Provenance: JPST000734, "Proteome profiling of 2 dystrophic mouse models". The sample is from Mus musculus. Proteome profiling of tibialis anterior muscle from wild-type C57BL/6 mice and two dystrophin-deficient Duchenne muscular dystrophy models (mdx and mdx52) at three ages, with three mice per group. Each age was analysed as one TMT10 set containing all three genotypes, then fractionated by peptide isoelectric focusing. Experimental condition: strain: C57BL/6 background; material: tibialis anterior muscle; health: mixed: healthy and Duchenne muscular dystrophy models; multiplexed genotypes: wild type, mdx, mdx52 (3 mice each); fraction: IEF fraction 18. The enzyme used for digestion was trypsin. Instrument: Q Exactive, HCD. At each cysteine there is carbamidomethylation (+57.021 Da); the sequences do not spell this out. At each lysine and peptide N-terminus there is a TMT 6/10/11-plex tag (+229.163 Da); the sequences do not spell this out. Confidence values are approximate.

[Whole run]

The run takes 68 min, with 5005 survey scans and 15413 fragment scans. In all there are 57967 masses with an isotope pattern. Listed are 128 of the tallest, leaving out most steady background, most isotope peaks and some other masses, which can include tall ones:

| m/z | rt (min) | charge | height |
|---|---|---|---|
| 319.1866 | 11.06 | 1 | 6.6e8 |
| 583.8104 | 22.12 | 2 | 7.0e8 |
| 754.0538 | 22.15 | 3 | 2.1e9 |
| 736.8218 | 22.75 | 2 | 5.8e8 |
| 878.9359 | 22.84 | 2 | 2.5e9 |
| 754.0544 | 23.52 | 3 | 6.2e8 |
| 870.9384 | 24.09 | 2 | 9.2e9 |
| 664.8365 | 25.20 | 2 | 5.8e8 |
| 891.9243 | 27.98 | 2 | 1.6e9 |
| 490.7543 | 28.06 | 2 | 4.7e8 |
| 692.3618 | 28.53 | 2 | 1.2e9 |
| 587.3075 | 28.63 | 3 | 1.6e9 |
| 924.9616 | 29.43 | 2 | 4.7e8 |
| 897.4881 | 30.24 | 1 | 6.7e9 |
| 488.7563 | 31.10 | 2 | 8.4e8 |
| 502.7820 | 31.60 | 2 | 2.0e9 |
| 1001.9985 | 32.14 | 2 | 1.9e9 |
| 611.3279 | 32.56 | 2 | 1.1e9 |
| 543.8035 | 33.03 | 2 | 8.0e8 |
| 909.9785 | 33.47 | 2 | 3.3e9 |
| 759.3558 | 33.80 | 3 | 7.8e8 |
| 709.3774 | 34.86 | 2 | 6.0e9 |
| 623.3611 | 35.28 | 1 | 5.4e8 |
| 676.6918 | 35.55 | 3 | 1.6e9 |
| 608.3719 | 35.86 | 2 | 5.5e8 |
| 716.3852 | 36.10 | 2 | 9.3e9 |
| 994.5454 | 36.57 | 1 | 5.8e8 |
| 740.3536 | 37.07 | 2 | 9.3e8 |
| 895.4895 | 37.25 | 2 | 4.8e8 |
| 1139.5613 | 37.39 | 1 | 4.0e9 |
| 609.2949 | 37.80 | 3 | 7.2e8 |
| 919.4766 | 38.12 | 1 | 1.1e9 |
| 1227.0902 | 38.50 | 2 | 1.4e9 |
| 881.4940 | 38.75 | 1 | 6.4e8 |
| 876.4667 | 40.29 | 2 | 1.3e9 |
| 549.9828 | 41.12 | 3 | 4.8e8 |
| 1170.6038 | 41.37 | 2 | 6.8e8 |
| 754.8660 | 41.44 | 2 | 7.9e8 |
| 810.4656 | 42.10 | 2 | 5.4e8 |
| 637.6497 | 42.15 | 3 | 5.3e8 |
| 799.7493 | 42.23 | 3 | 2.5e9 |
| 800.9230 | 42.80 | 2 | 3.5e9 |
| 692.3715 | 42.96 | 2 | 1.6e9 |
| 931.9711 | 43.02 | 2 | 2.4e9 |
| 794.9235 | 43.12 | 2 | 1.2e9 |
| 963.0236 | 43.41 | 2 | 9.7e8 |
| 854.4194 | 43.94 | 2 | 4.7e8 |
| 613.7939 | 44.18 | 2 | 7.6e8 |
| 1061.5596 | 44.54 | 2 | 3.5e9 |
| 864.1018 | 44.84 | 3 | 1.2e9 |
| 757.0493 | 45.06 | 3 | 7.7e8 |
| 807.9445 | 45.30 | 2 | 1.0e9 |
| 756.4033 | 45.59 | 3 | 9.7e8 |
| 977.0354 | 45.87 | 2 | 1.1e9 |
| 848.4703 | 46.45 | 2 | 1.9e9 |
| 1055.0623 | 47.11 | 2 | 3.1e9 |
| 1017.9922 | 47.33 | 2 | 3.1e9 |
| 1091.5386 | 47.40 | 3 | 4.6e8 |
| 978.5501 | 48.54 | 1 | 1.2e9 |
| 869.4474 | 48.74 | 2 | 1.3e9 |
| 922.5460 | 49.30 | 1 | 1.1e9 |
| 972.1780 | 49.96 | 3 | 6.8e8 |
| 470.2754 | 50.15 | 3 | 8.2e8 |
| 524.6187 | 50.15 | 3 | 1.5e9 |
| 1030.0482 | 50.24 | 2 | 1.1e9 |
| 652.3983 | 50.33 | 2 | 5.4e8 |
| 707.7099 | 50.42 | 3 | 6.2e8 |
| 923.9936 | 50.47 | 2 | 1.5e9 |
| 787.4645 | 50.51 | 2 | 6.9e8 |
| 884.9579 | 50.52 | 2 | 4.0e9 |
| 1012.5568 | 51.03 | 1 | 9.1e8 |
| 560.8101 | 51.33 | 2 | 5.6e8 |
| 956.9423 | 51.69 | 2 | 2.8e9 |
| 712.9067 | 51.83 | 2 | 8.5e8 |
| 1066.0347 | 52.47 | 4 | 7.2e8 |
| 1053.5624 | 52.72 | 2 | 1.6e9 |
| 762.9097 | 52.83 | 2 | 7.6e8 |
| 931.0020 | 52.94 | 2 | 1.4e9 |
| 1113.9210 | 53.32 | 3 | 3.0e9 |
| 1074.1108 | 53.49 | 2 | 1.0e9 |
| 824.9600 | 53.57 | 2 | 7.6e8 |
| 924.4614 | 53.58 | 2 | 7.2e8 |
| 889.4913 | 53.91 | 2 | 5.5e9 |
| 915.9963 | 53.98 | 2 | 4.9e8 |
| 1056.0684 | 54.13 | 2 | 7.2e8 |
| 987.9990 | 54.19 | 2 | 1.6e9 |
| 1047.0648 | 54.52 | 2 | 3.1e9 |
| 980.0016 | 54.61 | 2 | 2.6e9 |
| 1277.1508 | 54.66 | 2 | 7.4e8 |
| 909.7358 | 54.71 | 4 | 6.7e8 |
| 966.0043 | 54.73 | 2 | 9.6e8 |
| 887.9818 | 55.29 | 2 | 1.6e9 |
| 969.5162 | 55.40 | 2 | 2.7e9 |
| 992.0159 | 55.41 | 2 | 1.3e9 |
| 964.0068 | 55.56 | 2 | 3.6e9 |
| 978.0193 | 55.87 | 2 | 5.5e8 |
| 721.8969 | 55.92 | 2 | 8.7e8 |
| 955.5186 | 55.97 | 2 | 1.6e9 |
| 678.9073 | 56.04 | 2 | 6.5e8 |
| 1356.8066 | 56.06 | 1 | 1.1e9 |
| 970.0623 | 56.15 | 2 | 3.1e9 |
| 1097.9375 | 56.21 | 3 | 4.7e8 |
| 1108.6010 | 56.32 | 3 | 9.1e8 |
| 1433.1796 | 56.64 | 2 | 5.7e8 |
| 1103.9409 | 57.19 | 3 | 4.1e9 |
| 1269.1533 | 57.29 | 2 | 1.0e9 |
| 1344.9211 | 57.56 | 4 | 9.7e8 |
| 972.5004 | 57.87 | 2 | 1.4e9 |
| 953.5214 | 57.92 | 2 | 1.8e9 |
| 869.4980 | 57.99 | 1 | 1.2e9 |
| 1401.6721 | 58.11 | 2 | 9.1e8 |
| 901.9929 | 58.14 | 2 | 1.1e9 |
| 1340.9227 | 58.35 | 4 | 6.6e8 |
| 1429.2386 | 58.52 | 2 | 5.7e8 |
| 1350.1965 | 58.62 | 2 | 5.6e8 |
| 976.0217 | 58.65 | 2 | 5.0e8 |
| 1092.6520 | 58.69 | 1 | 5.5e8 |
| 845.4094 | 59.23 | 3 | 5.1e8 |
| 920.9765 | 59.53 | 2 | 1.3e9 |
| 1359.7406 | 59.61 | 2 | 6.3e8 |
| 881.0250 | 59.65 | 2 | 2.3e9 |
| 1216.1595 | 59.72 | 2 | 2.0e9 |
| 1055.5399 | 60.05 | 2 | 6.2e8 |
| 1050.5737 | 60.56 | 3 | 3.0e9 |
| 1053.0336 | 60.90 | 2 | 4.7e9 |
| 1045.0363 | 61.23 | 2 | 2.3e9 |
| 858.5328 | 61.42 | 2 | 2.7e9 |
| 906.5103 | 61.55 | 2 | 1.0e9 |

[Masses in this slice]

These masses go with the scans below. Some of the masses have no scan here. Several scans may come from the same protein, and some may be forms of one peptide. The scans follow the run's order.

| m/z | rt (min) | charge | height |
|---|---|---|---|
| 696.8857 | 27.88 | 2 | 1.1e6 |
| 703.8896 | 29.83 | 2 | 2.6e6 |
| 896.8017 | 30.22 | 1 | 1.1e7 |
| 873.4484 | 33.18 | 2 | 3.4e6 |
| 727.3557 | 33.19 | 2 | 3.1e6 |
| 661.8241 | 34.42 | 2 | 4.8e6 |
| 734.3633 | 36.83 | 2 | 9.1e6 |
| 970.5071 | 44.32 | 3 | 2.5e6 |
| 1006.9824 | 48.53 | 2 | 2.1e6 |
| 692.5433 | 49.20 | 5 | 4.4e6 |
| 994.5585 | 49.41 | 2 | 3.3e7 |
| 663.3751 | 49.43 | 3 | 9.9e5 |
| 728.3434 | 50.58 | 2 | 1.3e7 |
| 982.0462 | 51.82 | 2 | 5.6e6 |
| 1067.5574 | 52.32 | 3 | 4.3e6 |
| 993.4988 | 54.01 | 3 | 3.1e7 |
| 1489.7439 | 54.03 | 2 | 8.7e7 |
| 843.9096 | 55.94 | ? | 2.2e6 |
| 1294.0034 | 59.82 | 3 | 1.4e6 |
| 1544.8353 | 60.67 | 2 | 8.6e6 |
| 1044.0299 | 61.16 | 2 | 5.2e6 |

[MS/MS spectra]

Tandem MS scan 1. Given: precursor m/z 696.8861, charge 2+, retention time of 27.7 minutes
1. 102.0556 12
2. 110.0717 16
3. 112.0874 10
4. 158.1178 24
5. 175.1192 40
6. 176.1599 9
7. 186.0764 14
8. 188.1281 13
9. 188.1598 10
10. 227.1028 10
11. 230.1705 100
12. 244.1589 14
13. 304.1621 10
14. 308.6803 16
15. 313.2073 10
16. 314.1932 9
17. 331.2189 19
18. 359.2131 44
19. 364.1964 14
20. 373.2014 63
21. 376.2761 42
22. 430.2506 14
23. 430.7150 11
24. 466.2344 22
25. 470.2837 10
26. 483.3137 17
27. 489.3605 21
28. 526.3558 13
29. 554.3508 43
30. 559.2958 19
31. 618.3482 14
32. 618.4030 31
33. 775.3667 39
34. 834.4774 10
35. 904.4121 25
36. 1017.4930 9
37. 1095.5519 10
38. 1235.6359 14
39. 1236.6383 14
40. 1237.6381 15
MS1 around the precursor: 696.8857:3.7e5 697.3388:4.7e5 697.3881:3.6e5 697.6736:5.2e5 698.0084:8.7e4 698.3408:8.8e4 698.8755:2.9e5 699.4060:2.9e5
Fragment assignments: 102.0556 (imm(E)), 230.1705 (whole tag), 331.2189 (a1), 359.2131 (b1), 376.2761 (y1), 430.2506 (b2), 489.3605 (y2), 559.2958 (b3), 618.4030 (y3), 775.3667 (b5), 834.4774 (y5), 904.4121 (b6), 1017.4930 (b7)
Best candidate: EAETDEIK
Conf.: confident, 99%

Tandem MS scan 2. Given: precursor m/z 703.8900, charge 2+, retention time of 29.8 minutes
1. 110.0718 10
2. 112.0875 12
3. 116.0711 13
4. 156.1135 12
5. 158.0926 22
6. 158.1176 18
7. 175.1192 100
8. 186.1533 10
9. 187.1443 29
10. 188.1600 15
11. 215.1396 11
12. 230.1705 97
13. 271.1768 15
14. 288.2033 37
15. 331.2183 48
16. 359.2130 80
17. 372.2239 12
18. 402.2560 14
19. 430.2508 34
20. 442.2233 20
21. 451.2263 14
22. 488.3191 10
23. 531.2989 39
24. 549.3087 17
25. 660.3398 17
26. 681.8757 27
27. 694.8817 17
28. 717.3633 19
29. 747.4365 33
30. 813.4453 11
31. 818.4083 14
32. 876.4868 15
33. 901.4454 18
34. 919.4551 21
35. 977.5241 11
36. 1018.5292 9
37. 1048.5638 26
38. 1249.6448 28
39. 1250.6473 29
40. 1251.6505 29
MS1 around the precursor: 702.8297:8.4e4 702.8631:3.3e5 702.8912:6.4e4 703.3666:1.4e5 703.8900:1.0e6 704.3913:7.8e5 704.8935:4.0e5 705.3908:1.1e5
Fragment assignments: 112.0875 (imm(R-NH3)), 158.0926 (y1-NH3), 175.1192 (y1), 187.1443 (int TL-CO), 215.1396 (int TL), 230.1705 (whole tag), 271.1768 (y2-NH3), 288.2033 (y2), 331.2183 (a1), 359.2130 (b1), 372.2239 (y3-NH3), 402.2560 (a2), 430.2508 (b2), 488.3191 (y4), 531.2989 (b3), 660.3398 (b4), 694.8817 (precursor-H2O^2+), 717.3633 (b5), 747.4365 (y7), 818.4083 (b6), 876.4868 (y8), 901.4454 (b7-H2O), 919.4551 (b7), 977.5241 (y9), 1018.5292 (b8), 1048.5638 (y10)
Best candidate: EATEGTTVTLR
Conf.: confident, 99%

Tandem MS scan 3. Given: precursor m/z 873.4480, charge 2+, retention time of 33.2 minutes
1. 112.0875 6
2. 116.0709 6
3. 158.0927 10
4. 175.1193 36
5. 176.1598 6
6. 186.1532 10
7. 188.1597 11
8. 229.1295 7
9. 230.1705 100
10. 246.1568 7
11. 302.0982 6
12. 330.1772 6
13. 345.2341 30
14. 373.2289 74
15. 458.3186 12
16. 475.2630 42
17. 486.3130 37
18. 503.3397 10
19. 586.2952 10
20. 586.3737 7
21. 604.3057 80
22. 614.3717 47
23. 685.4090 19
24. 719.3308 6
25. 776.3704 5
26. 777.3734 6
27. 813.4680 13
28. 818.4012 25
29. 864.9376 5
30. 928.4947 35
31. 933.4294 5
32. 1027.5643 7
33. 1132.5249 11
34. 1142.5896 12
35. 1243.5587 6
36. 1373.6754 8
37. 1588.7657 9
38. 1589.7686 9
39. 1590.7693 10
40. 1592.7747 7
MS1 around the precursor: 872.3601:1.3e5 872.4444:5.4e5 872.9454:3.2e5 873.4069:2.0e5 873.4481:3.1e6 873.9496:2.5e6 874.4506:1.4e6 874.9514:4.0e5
Fragment assignments: 112.0875 (imm(R-NH3)), 158.0927 (y1-NH3), 175.1193 (y1), 229.1295 (y2-NH3), 230.1705 (whole tag), 246.1568 (y2), 302.0982 (int DEG), 330.1772 (y3-NH3), 345.2341 (a1), 373.2289 (b1), 458.3186 (a2), 475.2630 (y5), 486.3130 (b2), 586.2952 (y6-H2O), 586.3737 (a3), 604.3057 (y6), 614.3717 (b3), 685.4090 (b4), 719.3308 (y7), 813.4680 (b5), 818.4012 (y8), 864.9376 (precursor-NH3^2+), 928.4947 (b6), 933.4294 (y9), 1027.5643 (b7), 1132.5249 (y11), 1142.5896 (b8), 1243.5587 (y12-NH3), 1373.6754 (y13)
Best candidate: E(me)LQAQDVDEGATAR
Conf.: fairly confident, 90%

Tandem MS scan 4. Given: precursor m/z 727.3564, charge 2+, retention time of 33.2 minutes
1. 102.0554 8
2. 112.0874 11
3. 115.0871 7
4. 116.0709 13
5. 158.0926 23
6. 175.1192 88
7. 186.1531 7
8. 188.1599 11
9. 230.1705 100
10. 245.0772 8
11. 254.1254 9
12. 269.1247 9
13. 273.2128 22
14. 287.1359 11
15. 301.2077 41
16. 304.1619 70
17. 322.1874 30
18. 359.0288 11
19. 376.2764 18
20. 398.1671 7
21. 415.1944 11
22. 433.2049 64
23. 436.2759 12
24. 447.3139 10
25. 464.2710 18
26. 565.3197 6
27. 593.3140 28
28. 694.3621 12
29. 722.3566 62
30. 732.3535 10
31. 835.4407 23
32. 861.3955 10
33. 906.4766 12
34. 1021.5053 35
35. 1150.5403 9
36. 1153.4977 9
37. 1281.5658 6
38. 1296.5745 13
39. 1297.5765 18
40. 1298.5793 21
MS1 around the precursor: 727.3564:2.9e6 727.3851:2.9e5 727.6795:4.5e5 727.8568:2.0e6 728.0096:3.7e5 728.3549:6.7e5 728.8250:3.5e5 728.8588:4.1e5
Fragment assignments: 102.0554 (imm(E)), 112.0874 (imm(R-NH3)), 158.0926 (y1-NH3), 175.1192 (y1), 230.1705 (whole tag), 245.0772 (int DE), 273.2128 (a1), 287.1359 (y2-NH3), 301.2077 (b1), 304.1619 (y2), 415.1944 (y3-H2O), 433.2049 (y3), 436.2759 (a2), 464.2710 (b2), 565.3197 (a3), 593.3140 (b3), 694.3621 (a4), 722.3566 (b4), 732.3535 (y6), 835.4407 (b5), 861.3955 (y7), 906.4766 (b6), 1021.5053 (b7), 1150.5403 (b8), 1153.4977 (y9)
Best candidate: AYEEIADEER
Conf.: confident, 99%

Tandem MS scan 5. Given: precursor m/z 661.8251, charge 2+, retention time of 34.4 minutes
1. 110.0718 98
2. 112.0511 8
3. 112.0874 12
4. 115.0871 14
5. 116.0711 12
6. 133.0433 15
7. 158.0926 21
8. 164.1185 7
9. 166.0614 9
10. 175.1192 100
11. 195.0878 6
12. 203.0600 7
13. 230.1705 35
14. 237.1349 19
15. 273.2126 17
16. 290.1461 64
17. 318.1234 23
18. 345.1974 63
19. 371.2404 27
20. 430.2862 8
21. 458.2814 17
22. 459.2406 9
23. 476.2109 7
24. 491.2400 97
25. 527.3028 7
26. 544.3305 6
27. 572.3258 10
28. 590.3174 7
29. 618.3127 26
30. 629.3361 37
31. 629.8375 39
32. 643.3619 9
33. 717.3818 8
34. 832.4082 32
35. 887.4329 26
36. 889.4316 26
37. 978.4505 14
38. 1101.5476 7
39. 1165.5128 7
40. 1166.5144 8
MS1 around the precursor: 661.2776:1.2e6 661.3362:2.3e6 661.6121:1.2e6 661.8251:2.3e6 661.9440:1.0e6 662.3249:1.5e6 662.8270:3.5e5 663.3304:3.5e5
Fragment assignments: 112.0874 (imm(R-NH3)), 133.0433 (imm(C(cam))), 158.0926 (y1-NH3), 175.1192 (y1), 230.1705 (whole tag), 318.1234 (y2-NH3), 345.1974 (b1), 430.2862 (a2), 458.2814 (b2), 491.2400 (y4), 590.3174 (a3), 618.3127 (b3), 717.3818 (b4), 832.4082 (b5), 889.4316 (b6), 978.4505 (y8)
Best candidate: DICVDGVCR
Conf.: confident, 99%

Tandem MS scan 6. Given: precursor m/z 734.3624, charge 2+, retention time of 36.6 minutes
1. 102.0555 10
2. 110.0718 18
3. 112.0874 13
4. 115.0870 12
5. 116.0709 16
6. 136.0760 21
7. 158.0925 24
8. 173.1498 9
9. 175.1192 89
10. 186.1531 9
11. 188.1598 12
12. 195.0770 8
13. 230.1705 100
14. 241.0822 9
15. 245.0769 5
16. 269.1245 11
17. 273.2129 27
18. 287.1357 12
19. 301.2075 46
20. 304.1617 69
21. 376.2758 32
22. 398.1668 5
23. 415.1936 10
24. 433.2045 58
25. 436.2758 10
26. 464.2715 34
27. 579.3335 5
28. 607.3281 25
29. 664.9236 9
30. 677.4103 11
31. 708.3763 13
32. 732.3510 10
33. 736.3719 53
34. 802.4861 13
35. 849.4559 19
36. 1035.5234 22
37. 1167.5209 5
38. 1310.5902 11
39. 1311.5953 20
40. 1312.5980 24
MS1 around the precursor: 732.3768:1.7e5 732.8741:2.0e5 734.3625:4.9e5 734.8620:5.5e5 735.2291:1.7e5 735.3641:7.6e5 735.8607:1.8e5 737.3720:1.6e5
Against scan 4, this peptide measures about 14.01 Da heavier. Shared peaks include scan 4's b1, b2, y1, y2, y3 and y6. Shifted by that mass: scan 4's b3 to 607.3281, b4 to 736.3719, b5 to 849.4559, b7 to 1035.5234, y9 to 1167.5209.
Fragment assignments: 102.0555 (imm(E)), 112.0874 (imm(R-NH3)), 136.0760 (imm(Y)), 158.0925 (y1-NH3), 175.1192 (y1), 230.1705 (whole tag), 245.0769 (int DE), 273.2129 (a1), 287.1357 (y2-NH3), 301.2075 (b1), 304.1617 (y2), 415.1936 (y3-H2O), 433.2045 (y3), 436.2758 (a2), 464.2715 (b2), 579.3335 (a3), 607.3281 (b3), 708.3763 (a4), 732.3510 (y6), 736.3719 (b4), 849.4559 (b5), 1035.5234 (b7), 1167.5209 (y9)
Best candidate: AYE(me)EIADEER
Conf.: fairly confident, 90%

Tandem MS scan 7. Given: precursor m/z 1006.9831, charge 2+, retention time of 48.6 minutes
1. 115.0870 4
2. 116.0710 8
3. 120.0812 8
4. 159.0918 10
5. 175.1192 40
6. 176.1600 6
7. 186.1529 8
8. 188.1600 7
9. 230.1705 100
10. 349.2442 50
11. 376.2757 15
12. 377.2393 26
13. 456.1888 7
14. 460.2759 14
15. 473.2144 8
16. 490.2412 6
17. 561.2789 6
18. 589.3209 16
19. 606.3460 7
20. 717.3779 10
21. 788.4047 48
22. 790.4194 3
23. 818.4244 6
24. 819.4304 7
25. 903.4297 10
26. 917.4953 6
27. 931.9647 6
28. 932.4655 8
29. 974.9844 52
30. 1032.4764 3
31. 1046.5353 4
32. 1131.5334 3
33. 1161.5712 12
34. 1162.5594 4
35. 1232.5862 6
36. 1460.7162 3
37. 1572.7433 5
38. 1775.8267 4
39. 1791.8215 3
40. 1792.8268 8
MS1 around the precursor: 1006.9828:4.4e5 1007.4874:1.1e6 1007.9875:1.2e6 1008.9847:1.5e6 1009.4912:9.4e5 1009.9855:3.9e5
Fragment assignments: 120.0812 (imm(F)), 159.0918 (imm(W)), 175.1192 (y1), 230.1705 (whole tag), 349.2442 (a1), 377.2393 (b1), 460.2759 (b2-CH4SO), 473.2144 (y3-NH3), 490.2412 (y3), 561.2789 (y4), 589.3209 (b3-CH4SO), 717.3779 (b4-CH4SO), 788.4047 (y6), 818.4244 (b5-CH4SO), 819.4304 (b5-CH4SO 13C), 903.4297 (y7), 917.4953 (b6-CH4SO), 974.9844 (precursor-CH4SO^2+), 1032.4764 (y8), 1046.5353 (b7-CH4SO), 1131.5334 (y9), 1161.5712 (b8-CH4SO), 1232.5862 (y10)
Best candidate: FM(ox)EQTVEDNLAWER
Conf.: confident, 99%

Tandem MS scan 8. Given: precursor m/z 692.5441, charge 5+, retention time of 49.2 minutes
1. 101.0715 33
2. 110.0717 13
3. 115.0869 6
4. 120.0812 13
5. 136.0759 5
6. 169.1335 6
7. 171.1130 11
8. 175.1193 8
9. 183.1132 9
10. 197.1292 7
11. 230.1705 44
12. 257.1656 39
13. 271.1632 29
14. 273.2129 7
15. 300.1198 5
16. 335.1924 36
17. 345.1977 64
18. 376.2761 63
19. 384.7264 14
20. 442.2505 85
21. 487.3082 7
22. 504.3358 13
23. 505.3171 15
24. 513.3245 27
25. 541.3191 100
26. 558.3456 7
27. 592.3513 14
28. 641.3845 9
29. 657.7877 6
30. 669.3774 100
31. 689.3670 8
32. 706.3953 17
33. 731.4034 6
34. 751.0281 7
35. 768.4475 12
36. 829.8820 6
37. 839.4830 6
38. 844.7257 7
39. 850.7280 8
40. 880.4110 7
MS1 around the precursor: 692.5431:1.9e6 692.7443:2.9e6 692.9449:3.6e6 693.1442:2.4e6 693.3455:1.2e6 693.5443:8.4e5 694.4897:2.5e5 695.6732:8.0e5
Fragment assignments: 101.0715 (imm(Q)), 110.0717 (imm(H)), 120.0812 (imm(F)), 169.1335 (int PV-CO), 171.1130 (int VA), 197.1292 (int PV), 230.1705 (whole tag), 300.1198 (int PSD), 345.1977 (b1), 376.2761 (y1), 442.2505 (b2), 487.3082 (y2-H2O), 505.3171 (y2), 513.3245 (a3), 541.3191 (b3), 592.3513 (y3), 641.3845 (a4), 657.7877 (y9^2+), 669.3774 (b4), 689.3670 (y4-NH3), 706.3953 (y4), 768.4475 (b5), 839.4830 (b6)
Best candidate: DPVQVAAPSDHGVGIEPVFPENTENSEK and a potassium ion in place of a proton (+37.956 Da), position not fixed by the fragments
Conf.: tentative, 40%

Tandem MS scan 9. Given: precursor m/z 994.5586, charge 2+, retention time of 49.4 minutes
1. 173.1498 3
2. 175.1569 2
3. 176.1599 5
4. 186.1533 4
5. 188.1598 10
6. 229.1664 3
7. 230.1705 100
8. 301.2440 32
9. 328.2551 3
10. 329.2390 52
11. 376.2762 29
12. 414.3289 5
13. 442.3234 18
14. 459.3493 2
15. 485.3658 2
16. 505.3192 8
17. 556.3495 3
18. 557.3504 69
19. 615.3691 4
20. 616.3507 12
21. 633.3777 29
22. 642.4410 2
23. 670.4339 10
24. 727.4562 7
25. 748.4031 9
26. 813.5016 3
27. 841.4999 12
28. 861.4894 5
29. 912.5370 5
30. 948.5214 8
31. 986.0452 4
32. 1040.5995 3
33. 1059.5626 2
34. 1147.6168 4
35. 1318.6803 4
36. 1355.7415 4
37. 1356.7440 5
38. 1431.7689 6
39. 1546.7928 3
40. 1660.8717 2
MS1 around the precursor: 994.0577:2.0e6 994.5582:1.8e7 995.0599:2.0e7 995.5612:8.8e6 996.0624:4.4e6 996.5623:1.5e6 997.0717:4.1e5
Fragment assignments: 230.1705 (whole tag), 301.2440 (a1), 329.2390 (b1), 376.2762 (y1), 414.3289 (a2), 442.3234 (b2), 505.3192 (y2), 557.3504 (b3), 615.3691 (y3-H2O), 616.3507 (y3-NH3), 633.3777 (y3), 642.4410 (a4), 670.4339 (b4), 727.4562 (b5), 748.4031 (y4), 813.5016 (a6), 841.4999 (b6), 861.4894 (y5), 912.5370 (b7), 948.5214 (y6), 986.0452 (precursor-NH3^2+), 1040.5995 (b8), 1059.5626 (y7-NH3), 1147.6168 (y8), 1318.6803 (y10), 1355.7415 (b11), 1356.7440 (b11 13C), 1431.7689 (y11), 1546.7928 (y12)
Best candidate: VIDLGNAQSLDQEK
Conf.: confident, 99%

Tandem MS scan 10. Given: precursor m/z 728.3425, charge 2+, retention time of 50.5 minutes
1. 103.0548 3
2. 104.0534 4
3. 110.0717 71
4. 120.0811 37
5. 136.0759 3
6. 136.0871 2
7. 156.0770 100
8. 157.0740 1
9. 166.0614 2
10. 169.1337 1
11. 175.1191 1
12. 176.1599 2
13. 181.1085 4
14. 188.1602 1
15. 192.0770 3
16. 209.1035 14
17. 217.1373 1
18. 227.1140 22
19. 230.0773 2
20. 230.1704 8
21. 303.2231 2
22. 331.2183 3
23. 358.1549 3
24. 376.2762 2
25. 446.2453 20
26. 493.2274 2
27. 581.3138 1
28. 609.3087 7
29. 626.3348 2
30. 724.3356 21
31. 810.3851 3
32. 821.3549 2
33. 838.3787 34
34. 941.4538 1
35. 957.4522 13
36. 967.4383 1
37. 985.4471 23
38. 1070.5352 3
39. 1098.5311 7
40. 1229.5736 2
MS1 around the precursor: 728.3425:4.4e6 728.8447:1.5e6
Fragment assignments: 104.0534 (imm(M)), 110.0717 (imm(H)), 120.0811 (imm(F)), 136.0759 (imm(Y)), 156.0770 (y1), 209.1035 (y2-H2O), 227.1140 (y2), 230.0773 (int DN), 230.1704 (whole tag), 303.2231 (a1), 331.2183 (b1), 358.1549 (y3), 446.2453 (b2), 581.3138 (a3), 609.3087 (b3), 724.3356 (b4), 810.3851 (a5), 821.3549 (b5-NH3), 838.3787 (b5), 957.4522 (a6), 967.4383 (b6-H2O), 985.4471 (b6), 1070.5352 (a7), 1098.5311 (b7), 1229.5736 (b8)
Best candidate: TDYDNFLMAH
Conf.: confident, 99%

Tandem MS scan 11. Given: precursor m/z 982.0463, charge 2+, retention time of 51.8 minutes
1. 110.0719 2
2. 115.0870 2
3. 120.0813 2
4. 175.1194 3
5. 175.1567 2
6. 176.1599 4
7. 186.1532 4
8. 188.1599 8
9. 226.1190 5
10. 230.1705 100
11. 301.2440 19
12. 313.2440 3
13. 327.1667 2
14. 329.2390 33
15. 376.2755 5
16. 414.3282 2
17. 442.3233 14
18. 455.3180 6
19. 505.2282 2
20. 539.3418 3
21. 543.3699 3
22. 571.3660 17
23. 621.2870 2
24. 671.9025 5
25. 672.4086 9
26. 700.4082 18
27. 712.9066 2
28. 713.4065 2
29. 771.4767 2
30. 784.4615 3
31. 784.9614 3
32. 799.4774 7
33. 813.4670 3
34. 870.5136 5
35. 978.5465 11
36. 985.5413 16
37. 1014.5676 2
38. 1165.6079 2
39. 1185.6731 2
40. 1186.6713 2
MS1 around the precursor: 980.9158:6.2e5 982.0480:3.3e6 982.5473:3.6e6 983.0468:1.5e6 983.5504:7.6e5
Fragment assignments: 120.0813 (imm(F)), 226.1190 (int PQ), 230.1705 (whole tag), 301.2440 (a1), 327.1667 (int PQT), 329.2390 (b1), 414.3282 (a2), 442.3233 (b2), 455.3180 (int KP), 543.3699 (a3), 571.3660 (b3), 621.2870 (y5), 671.9025 (b8^2+), 700.4082 (b4), 771.4767 (a5), 784.4615 (b10^2+), 784.9614 (b10^2+ 13C), 799.4774 (b5), 870.5136 (b6), 978.5465 (y6), 985.5413 (b7)
Best candidate: VLEEVADKPQTEF
Conf.: confident, 99%

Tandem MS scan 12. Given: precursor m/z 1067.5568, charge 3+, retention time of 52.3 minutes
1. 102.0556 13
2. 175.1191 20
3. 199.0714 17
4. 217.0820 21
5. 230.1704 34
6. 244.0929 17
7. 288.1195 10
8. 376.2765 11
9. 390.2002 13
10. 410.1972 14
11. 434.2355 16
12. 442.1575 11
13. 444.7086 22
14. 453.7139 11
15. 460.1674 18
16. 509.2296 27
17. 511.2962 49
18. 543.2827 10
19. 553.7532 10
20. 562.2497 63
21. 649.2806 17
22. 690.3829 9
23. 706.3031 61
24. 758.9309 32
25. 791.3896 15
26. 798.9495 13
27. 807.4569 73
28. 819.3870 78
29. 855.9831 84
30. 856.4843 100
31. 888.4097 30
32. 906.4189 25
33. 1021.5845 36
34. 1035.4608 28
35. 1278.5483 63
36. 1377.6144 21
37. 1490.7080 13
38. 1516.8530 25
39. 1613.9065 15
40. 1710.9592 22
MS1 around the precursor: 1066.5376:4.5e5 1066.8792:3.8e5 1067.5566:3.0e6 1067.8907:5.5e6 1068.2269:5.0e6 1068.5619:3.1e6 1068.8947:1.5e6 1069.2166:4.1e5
Fragment assignments: 102.0556 (imm(E)), 175.1191 (y1), 199.0714 (int SE-H2O), 217.0820 (int SE), 230.1704 (whole tag), 244.0929 (int AGD), 288.1195 (int SEA), 390.2002 (b1), 434.2355 (y4), 511.2962 (y7^2+), 562.2497 (b3), 649.2806 (b4), 706.3031 (b5), 758.9309 (y12^2+), 791.3896 (a6), 798.9495 (y13-NH3^2+), 807.4569 (y13^2+), 819.3870 (b6), 855.9831 (y14^2+), 856.4843 (y14^2+ 13C), 888.4097 (b7-H2O), 906.4189 (b7), 1021.5845 (y7), 1035.4608 (b8), 1278.5483 (b11), 1377.6144 (b12), 1490.7080 (b13), 1516.8530 (y12), 1613.9065 (y13), 1710.9592 (y14)
Best candidate: CGDSGLSEAGDVLPPPLGLDKTETASR
Conf.: confident, 99%

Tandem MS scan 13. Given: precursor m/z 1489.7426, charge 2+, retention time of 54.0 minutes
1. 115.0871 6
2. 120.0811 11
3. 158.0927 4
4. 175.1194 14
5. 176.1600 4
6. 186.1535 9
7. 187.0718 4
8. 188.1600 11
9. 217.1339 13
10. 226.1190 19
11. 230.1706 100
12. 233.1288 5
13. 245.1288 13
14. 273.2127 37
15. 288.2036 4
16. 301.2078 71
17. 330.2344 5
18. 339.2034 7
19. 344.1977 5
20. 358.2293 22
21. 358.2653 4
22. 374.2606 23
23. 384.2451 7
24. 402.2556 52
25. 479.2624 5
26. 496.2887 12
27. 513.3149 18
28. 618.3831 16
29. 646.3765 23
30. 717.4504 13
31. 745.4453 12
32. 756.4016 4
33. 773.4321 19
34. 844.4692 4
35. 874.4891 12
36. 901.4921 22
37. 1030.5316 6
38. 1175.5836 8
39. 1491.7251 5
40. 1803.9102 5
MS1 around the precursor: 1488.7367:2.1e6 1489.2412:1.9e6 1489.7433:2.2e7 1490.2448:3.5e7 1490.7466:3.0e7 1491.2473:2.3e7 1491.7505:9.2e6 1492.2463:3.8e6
Fragment assignments: 120.0811 (imm(F)), 158.0927 (y1-NH3), 175.1194 (y1), 187.0718 (int EG), 217.1339 (int PF-CO), 226.1190 (int PQ), 230.1706 (whole tag), 245.1288 (int PF), 273.2127 (a1), 288.2036 (y2), 301.2078 (b1), 339.2034 (int PQI), 344.1977 (int PFV), 374.2606 (a2), 384.2451 (b2-H2O), 402.2556 (b2), 496.2887 (y4-NH3), 513.3149 (y4), 618.3831 (a4), 646.3765 (b4), 717.4504 (a5), 745.4453 (b5), 756.4016 (y6-NH3), 773.4321 (y6), 844.4692 (y7), 874.4891 (b6), 901.4921 (y8), 1030.5316 (y9), 1175.5836 (b9), 1491.7251 (y13), 1803.9102 (y16)
Best candidate: ATPFVEGEDAQITCTVEGAPYPQIR
Conf.: confident, 99%

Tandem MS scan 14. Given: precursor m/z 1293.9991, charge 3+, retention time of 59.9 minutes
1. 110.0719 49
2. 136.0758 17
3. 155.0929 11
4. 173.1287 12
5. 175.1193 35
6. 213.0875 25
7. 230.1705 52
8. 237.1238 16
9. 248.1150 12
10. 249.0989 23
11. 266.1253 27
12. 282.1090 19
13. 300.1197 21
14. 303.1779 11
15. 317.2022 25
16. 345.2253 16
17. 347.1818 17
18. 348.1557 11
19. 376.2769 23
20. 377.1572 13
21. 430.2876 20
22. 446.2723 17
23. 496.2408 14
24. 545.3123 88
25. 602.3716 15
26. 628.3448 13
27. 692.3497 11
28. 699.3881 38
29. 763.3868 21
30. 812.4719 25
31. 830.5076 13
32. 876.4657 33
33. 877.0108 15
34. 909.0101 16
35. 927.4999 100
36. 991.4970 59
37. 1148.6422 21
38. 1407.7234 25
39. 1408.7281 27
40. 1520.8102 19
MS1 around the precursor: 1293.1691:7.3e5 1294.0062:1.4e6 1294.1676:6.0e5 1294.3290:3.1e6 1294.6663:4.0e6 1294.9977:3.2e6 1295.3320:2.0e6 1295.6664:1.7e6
Fragment assignments: 110.0719 (imm(H)), 136.0758 (imm(Y)), 175.1193 (y1), 213.0875 (int DP), 230.1705 (whole tag), 266.1253 (int QH), 282.1090 (int PDS-H2O), 300.1197 (int PDS), 317.2022 (b1), 345.2253 (y3), 430.2876 (b2), 446.2723 (y4), 545.3123 (b3), 692.3497 (b4), 699.3881 (b5-CH4SO), 763.3868 (b5), 812.4719 (b6-CH4SO), 830.5076 (y8), 876.4657 (b6), 927.4999 (b7-CH4SO), 991.4970 (b7), 1148.6422 (y10), 1407.7234 (y13), 1408.7281 (y13 13C), 1520.8102 (y14)
Best candidate: SLDM(ox)AIDPDSLTYTVQHQVLGSDQW(kyn)TALVTGLR
Conf.: tentative, 40%

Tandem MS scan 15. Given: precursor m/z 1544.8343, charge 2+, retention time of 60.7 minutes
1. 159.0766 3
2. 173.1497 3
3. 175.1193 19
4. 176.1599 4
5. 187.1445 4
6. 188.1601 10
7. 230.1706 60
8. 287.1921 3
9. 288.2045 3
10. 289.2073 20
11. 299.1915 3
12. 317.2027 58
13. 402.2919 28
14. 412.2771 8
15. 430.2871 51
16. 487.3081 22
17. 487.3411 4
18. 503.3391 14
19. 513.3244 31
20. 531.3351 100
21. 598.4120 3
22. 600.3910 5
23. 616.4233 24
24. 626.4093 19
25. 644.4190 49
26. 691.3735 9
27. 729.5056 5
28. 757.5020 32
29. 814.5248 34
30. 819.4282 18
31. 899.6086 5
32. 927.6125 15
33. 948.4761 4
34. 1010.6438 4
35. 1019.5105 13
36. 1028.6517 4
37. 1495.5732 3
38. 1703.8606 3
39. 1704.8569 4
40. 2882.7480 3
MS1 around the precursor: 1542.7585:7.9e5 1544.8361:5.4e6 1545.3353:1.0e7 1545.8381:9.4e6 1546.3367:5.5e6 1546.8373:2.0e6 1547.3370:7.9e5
Fragment assignments: 159.0766 (int AS), 175.1193 (y1), 230.1706 (whole tag), 288.2045 (y2), 289.2073 (a1), 317.2027 (b1), 402.2919 (a2), 412.2771 (b2-H2O), 430.2871 (b2), 503.3391 (a3), 513.3244 (b3-H2O), 531.3351 (b3), 616.4233 (a4), 626.4093 (b4-H2O), 644.4190 (b4), 691.3735 (y7), 729.5056 (a5), 757.5020 (b5), 814.5248 (b6), 819.4282 (y9), 899.6086 (a7), 927.6125 (b7), 948.4761 (y10), 1010.6438 (b8-H2O), 1019.5105 (y11), 1028.6517 (b8), 1703.8606 (y18), 1704.8569 (y18 13C)
Best candidate: SLTILGLTLEDAGQVTVEAEGASSSAALR
Conf.: confident, 99%

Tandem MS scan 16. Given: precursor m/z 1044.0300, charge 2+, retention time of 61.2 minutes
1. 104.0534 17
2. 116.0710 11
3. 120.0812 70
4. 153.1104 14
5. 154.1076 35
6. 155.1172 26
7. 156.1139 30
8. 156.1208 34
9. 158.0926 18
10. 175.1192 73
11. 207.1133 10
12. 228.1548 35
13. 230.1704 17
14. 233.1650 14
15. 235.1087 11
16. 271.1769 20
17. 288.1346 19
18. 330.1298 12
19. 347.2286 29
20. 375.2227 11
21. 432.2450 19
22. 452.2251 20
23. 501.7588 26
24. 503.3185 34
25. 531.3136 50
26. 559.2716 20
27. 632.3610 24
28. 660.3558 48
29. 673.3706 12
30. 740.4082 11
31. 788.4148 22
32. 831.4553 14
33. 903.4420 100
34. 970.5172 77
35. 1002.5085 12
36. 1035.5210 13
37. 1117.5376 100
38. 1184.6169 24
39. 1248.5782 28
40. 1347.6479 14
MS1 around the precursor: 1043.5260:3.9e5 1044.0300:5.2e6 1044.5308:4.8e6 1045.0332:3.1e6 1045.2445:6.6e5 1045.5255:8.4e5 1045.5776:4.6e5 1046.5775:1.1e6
Fragment assignments: 104.0534 (imm(M)), 120.0812 (imm(F)), 158.0926 (y1-NH3), 175.1192 (y1), 230.1704 (whole tag), 271.1769 (y2-NH3), 740.4082 (y6), 1035.5210 (precursor-NH3^2+), 1248.5782 (b9), 1347.6479 (b10)
Best candidate: FGVEQD(-h2o)VDM(ox)VFASFIR
Conf.: doubtful, 20%
Close rivals: FGVEQDVD(-h2o)M(ox)VFASFIR [doubtful, 15%]

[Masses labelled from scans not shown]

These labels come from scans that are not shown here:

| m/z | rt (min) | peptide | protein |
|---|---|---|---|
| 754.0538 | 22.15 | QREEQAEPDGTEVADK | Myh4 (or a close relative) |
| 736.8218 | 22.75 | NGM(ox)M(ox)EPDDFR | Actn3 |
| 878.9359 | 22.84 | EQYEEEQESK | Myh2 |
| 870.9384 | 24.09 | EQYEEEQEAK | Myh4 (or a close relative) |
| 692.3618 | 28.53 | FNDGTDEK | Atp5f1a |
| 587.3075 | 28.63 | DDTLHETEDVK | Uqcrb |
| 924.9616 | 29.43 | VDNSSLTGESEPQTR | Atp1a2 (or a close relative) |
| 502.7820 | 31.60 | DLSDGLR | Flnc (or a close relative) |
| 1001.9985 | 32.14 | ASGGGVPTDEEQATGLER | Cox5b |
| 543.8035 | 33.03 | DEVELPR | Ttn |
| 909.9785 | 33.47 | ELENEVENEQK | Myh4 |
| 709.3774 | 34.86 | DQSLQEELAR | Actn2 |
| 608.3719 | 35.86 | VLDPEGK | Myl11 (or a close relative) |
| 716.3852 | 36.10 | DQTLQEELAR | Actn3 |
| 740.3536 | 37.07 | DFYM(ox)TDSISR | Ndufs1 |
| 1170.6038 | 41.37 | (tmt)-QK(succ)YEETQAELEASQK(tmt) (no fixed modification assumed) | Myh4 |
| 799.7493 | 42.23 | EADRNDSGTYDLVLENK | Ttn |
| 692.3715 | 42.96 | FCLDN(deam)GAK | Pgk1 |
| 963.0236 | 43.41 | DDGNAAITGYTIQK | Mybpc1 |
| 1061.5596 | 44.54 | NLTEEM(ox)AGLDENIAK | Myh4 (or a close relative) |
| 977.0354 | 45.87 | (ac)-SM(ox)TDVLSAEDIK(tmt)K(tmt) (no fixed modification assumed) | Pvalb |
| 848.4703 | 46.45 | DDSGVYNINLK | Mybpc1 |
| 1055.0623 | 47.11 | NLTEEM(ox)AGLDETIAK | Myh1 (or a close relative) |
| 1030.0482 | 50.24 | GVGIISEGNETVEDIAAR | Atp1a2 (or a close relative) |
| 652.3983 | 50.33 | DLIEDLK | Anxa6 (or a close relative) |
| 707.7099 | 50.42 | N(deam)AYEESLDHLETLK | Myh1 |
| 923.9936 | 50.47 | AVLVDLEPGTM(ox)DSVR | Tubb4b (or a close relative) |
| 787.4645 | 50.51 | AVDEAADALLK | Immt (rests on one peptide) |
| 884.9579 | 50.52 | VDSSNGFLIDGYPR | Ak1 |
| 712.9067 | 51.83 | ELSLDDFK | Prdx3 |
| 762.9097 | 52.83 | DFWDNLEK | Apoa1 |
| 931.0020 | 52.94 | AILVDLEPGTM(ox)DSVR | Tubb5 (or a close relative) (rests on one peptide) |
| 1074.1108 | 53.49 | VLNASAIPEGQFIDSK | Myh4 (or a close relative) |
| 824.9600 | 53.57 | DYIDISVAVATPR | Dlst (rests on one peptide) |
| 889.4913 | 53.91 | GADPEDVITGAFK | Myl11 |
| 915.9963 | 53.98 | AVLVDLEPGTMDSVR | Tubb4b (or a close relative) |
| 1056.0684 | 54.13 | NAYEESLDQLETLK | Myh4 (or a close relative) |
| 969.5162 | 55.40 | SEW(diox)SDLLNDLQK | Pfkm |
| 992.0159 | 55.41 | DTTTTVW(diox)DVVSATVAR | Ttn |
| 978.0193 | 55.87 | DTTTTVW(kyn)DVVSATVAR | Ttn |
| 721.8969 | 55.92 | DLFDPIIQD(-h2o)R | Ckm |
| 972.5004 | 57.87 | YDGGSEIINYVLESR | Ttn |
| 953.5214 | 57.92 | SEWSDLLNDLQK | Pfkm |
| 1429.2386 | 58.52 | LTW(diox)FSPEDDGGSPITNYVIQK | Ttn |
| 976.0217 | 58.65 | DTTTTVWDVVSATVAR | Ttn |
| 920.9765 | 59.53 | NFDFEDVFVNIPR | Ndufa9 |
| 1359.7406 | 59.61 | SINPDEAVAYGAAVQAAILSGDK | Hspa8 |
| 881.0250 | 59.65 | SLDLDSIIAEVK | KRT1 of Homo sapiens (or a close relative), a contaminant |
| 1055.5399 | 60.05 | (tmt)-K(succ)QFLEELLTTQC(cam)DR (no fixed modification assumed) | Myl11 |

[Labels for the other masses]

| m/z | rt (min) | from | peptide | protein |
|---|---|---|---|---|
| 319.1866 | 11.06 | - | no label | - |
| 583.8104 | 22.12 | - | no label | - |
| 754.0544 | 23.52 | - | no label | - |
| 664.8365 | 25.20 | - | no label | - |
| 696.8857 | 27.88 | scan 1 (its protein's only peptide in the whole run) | EAETDEIK | Rb1cc1 (rests on one peptide) |
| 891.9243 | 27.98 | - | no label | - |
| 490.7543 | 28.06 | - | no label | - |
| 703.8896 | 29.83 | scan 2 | EATEGTTVTLR | Obscn |
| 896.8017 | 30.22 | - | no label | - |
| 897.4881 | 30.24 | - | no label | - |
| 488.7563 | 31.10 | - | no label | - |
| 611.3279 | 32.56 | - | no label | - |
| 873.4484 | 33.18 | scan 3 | E(me)LQAQDVDEGATAR | Obscn |
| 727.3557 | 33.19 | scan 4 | AYEEIADEER | Myom2 |
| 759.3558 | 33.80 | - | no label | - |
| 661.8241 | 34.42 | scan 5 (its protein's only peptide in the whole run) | DICVDGVCR | Papln (rests on one peptide) |
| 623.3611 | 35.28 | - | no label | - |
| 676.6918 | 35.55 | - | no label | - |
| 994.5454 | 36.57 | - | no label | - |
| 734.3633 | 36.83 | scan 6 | AYE(me)EIADEER | Myom2 |
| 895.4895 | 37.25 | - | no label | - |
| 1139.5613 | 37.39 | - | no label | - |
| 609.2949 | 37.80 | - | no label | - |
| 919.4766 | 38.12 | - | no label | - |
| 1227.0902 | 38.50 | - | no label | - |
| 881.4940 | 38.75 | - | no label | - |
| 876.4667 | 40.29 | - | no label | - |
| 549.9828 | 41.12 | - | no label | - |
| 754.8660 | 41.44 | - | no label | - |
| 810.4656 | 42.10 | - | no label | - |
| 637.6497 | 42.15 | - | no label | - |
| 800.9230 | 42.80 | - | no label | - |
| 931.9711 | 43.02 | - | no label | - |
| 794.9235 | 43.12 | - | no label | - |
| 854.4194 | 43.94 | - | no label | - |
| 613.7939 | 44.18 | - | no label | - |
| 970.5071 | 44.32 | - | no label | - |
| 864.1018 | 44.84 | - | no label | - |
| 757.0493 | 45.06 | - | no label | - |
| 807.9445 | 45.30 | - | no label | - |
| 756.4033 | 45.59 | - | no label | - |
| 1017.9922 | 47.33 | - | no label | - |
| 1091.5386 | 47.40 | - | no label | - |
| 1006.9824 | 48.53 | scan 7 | FM(ox)EQTVEDNLAWER | Myom2 |
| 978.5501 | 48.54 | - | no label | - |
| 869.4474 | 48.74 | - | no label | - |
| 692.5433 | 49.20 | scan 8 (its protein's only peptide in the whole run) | DPVQVAAPSDHGVGIEPVFPENTENSEK with a potassium ion in place of a proton (+37.956 Da) (unlocalised) (only a guess) | Tpp2, if the peptide is right (rests on one peptide) |
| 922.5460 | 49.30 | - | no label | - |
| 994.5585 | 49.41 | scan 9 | VIDLGNAQSLDQEK | Obscn |
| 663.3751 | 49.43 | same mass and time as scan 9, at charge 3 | VIDLGNAQSLDQEK | Obscn |
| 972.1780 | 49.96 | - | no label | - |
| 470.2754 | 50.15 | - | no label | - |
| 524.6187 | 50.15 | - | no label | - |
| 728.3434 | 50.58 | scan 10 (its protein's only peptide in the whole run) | TDYDNFLMAH | Mup11 (or a close relative) (rests on one peptide) |
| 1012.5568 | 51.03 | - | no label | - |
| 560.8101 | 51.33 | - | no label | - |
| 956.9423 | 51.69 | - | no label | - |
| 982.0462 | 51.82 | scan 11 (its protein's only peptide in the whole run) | VLEEVADKPQTEF | Trim72 (rests on one peptide) |
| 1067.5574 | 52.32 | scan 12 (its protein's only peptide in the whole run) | CGDSGLSEAGDVLPPPLGLDKTETASR | Tacc2 (rests on one peptide) |
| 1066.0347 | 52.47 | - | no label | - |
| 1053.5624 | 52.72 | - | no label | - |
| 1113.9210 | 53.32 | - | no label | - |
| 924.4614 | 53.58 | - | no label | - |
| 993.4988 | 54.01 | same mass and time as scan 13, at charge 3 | ATPFVEGEDAQITCTVEGAPYPQIR | Obscn |
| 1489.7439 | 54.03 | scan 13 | ATPFVEGEDAQITCTVEGAPYPQIR | Obscn |
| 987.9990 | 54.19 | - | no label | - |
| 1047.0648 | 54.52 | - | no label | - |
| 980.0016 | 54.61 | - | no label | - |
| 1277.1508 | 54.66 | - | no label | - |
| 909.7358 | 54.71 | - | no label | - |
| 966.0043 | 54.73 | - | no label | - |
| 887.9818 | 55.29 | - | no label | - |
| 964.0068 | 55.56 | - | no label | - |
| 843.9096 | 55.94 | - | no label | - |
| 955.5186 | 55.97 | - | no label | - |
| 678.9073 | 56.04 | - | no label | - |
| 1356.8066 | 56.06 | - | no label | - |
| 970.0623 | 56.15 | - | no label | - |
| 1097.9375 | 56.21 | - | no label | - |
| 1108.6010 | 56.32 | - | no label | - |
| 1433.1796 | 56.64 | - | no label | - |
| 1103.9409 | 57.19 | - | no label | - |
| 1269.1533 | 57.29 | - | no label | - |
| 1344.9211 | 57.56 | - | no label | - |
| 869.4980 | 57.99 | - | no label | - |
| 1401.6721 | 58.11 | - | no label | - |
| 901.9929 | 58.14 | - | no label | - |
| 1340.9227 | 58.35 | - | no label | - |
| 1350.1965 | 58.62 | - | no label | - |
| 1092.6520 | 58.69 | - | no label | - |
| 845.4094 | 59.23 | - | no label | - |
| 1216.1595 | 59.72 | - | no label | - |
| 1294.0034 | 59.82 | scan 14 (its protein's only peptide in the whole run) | SLDM(ox)AIDPDSLTYTVQHQVLGSDQW(kyn)TALVTGLR (only a guess) | Speg, if the peptide is right (rests on one peptide) |
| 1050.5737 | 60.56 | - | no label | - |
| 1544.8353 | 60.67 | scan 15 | SLTILGLTLEDAGQVTVEAEGASSSAALR | Obscn |
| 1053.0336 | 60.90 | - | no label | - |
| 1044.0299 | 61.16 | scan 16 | FGVEQD(-h2o)VDM(ox)VFASFIR (only a guess) | Pkm, if the peptide is right |
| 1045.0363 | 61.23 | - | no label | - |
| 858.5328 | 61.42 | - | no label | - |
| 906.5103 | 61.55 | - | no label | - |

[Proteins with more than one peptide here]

- Scans 2, 3, 9, 13 and 15: 5 peptides of Obscurin (Obscn, A2AAJ9). These scans cover residues 2387-2415, 3716-3726, 4929-4942, 7065-7089 and 8725-8738 of its 8886 residues.
- Scans 4, 6 and 7: 2 peptides of Myomesin 2 (Myom2, Q14BI5). These scans cover residues 130-143 and 946-955 of its 1463 residues.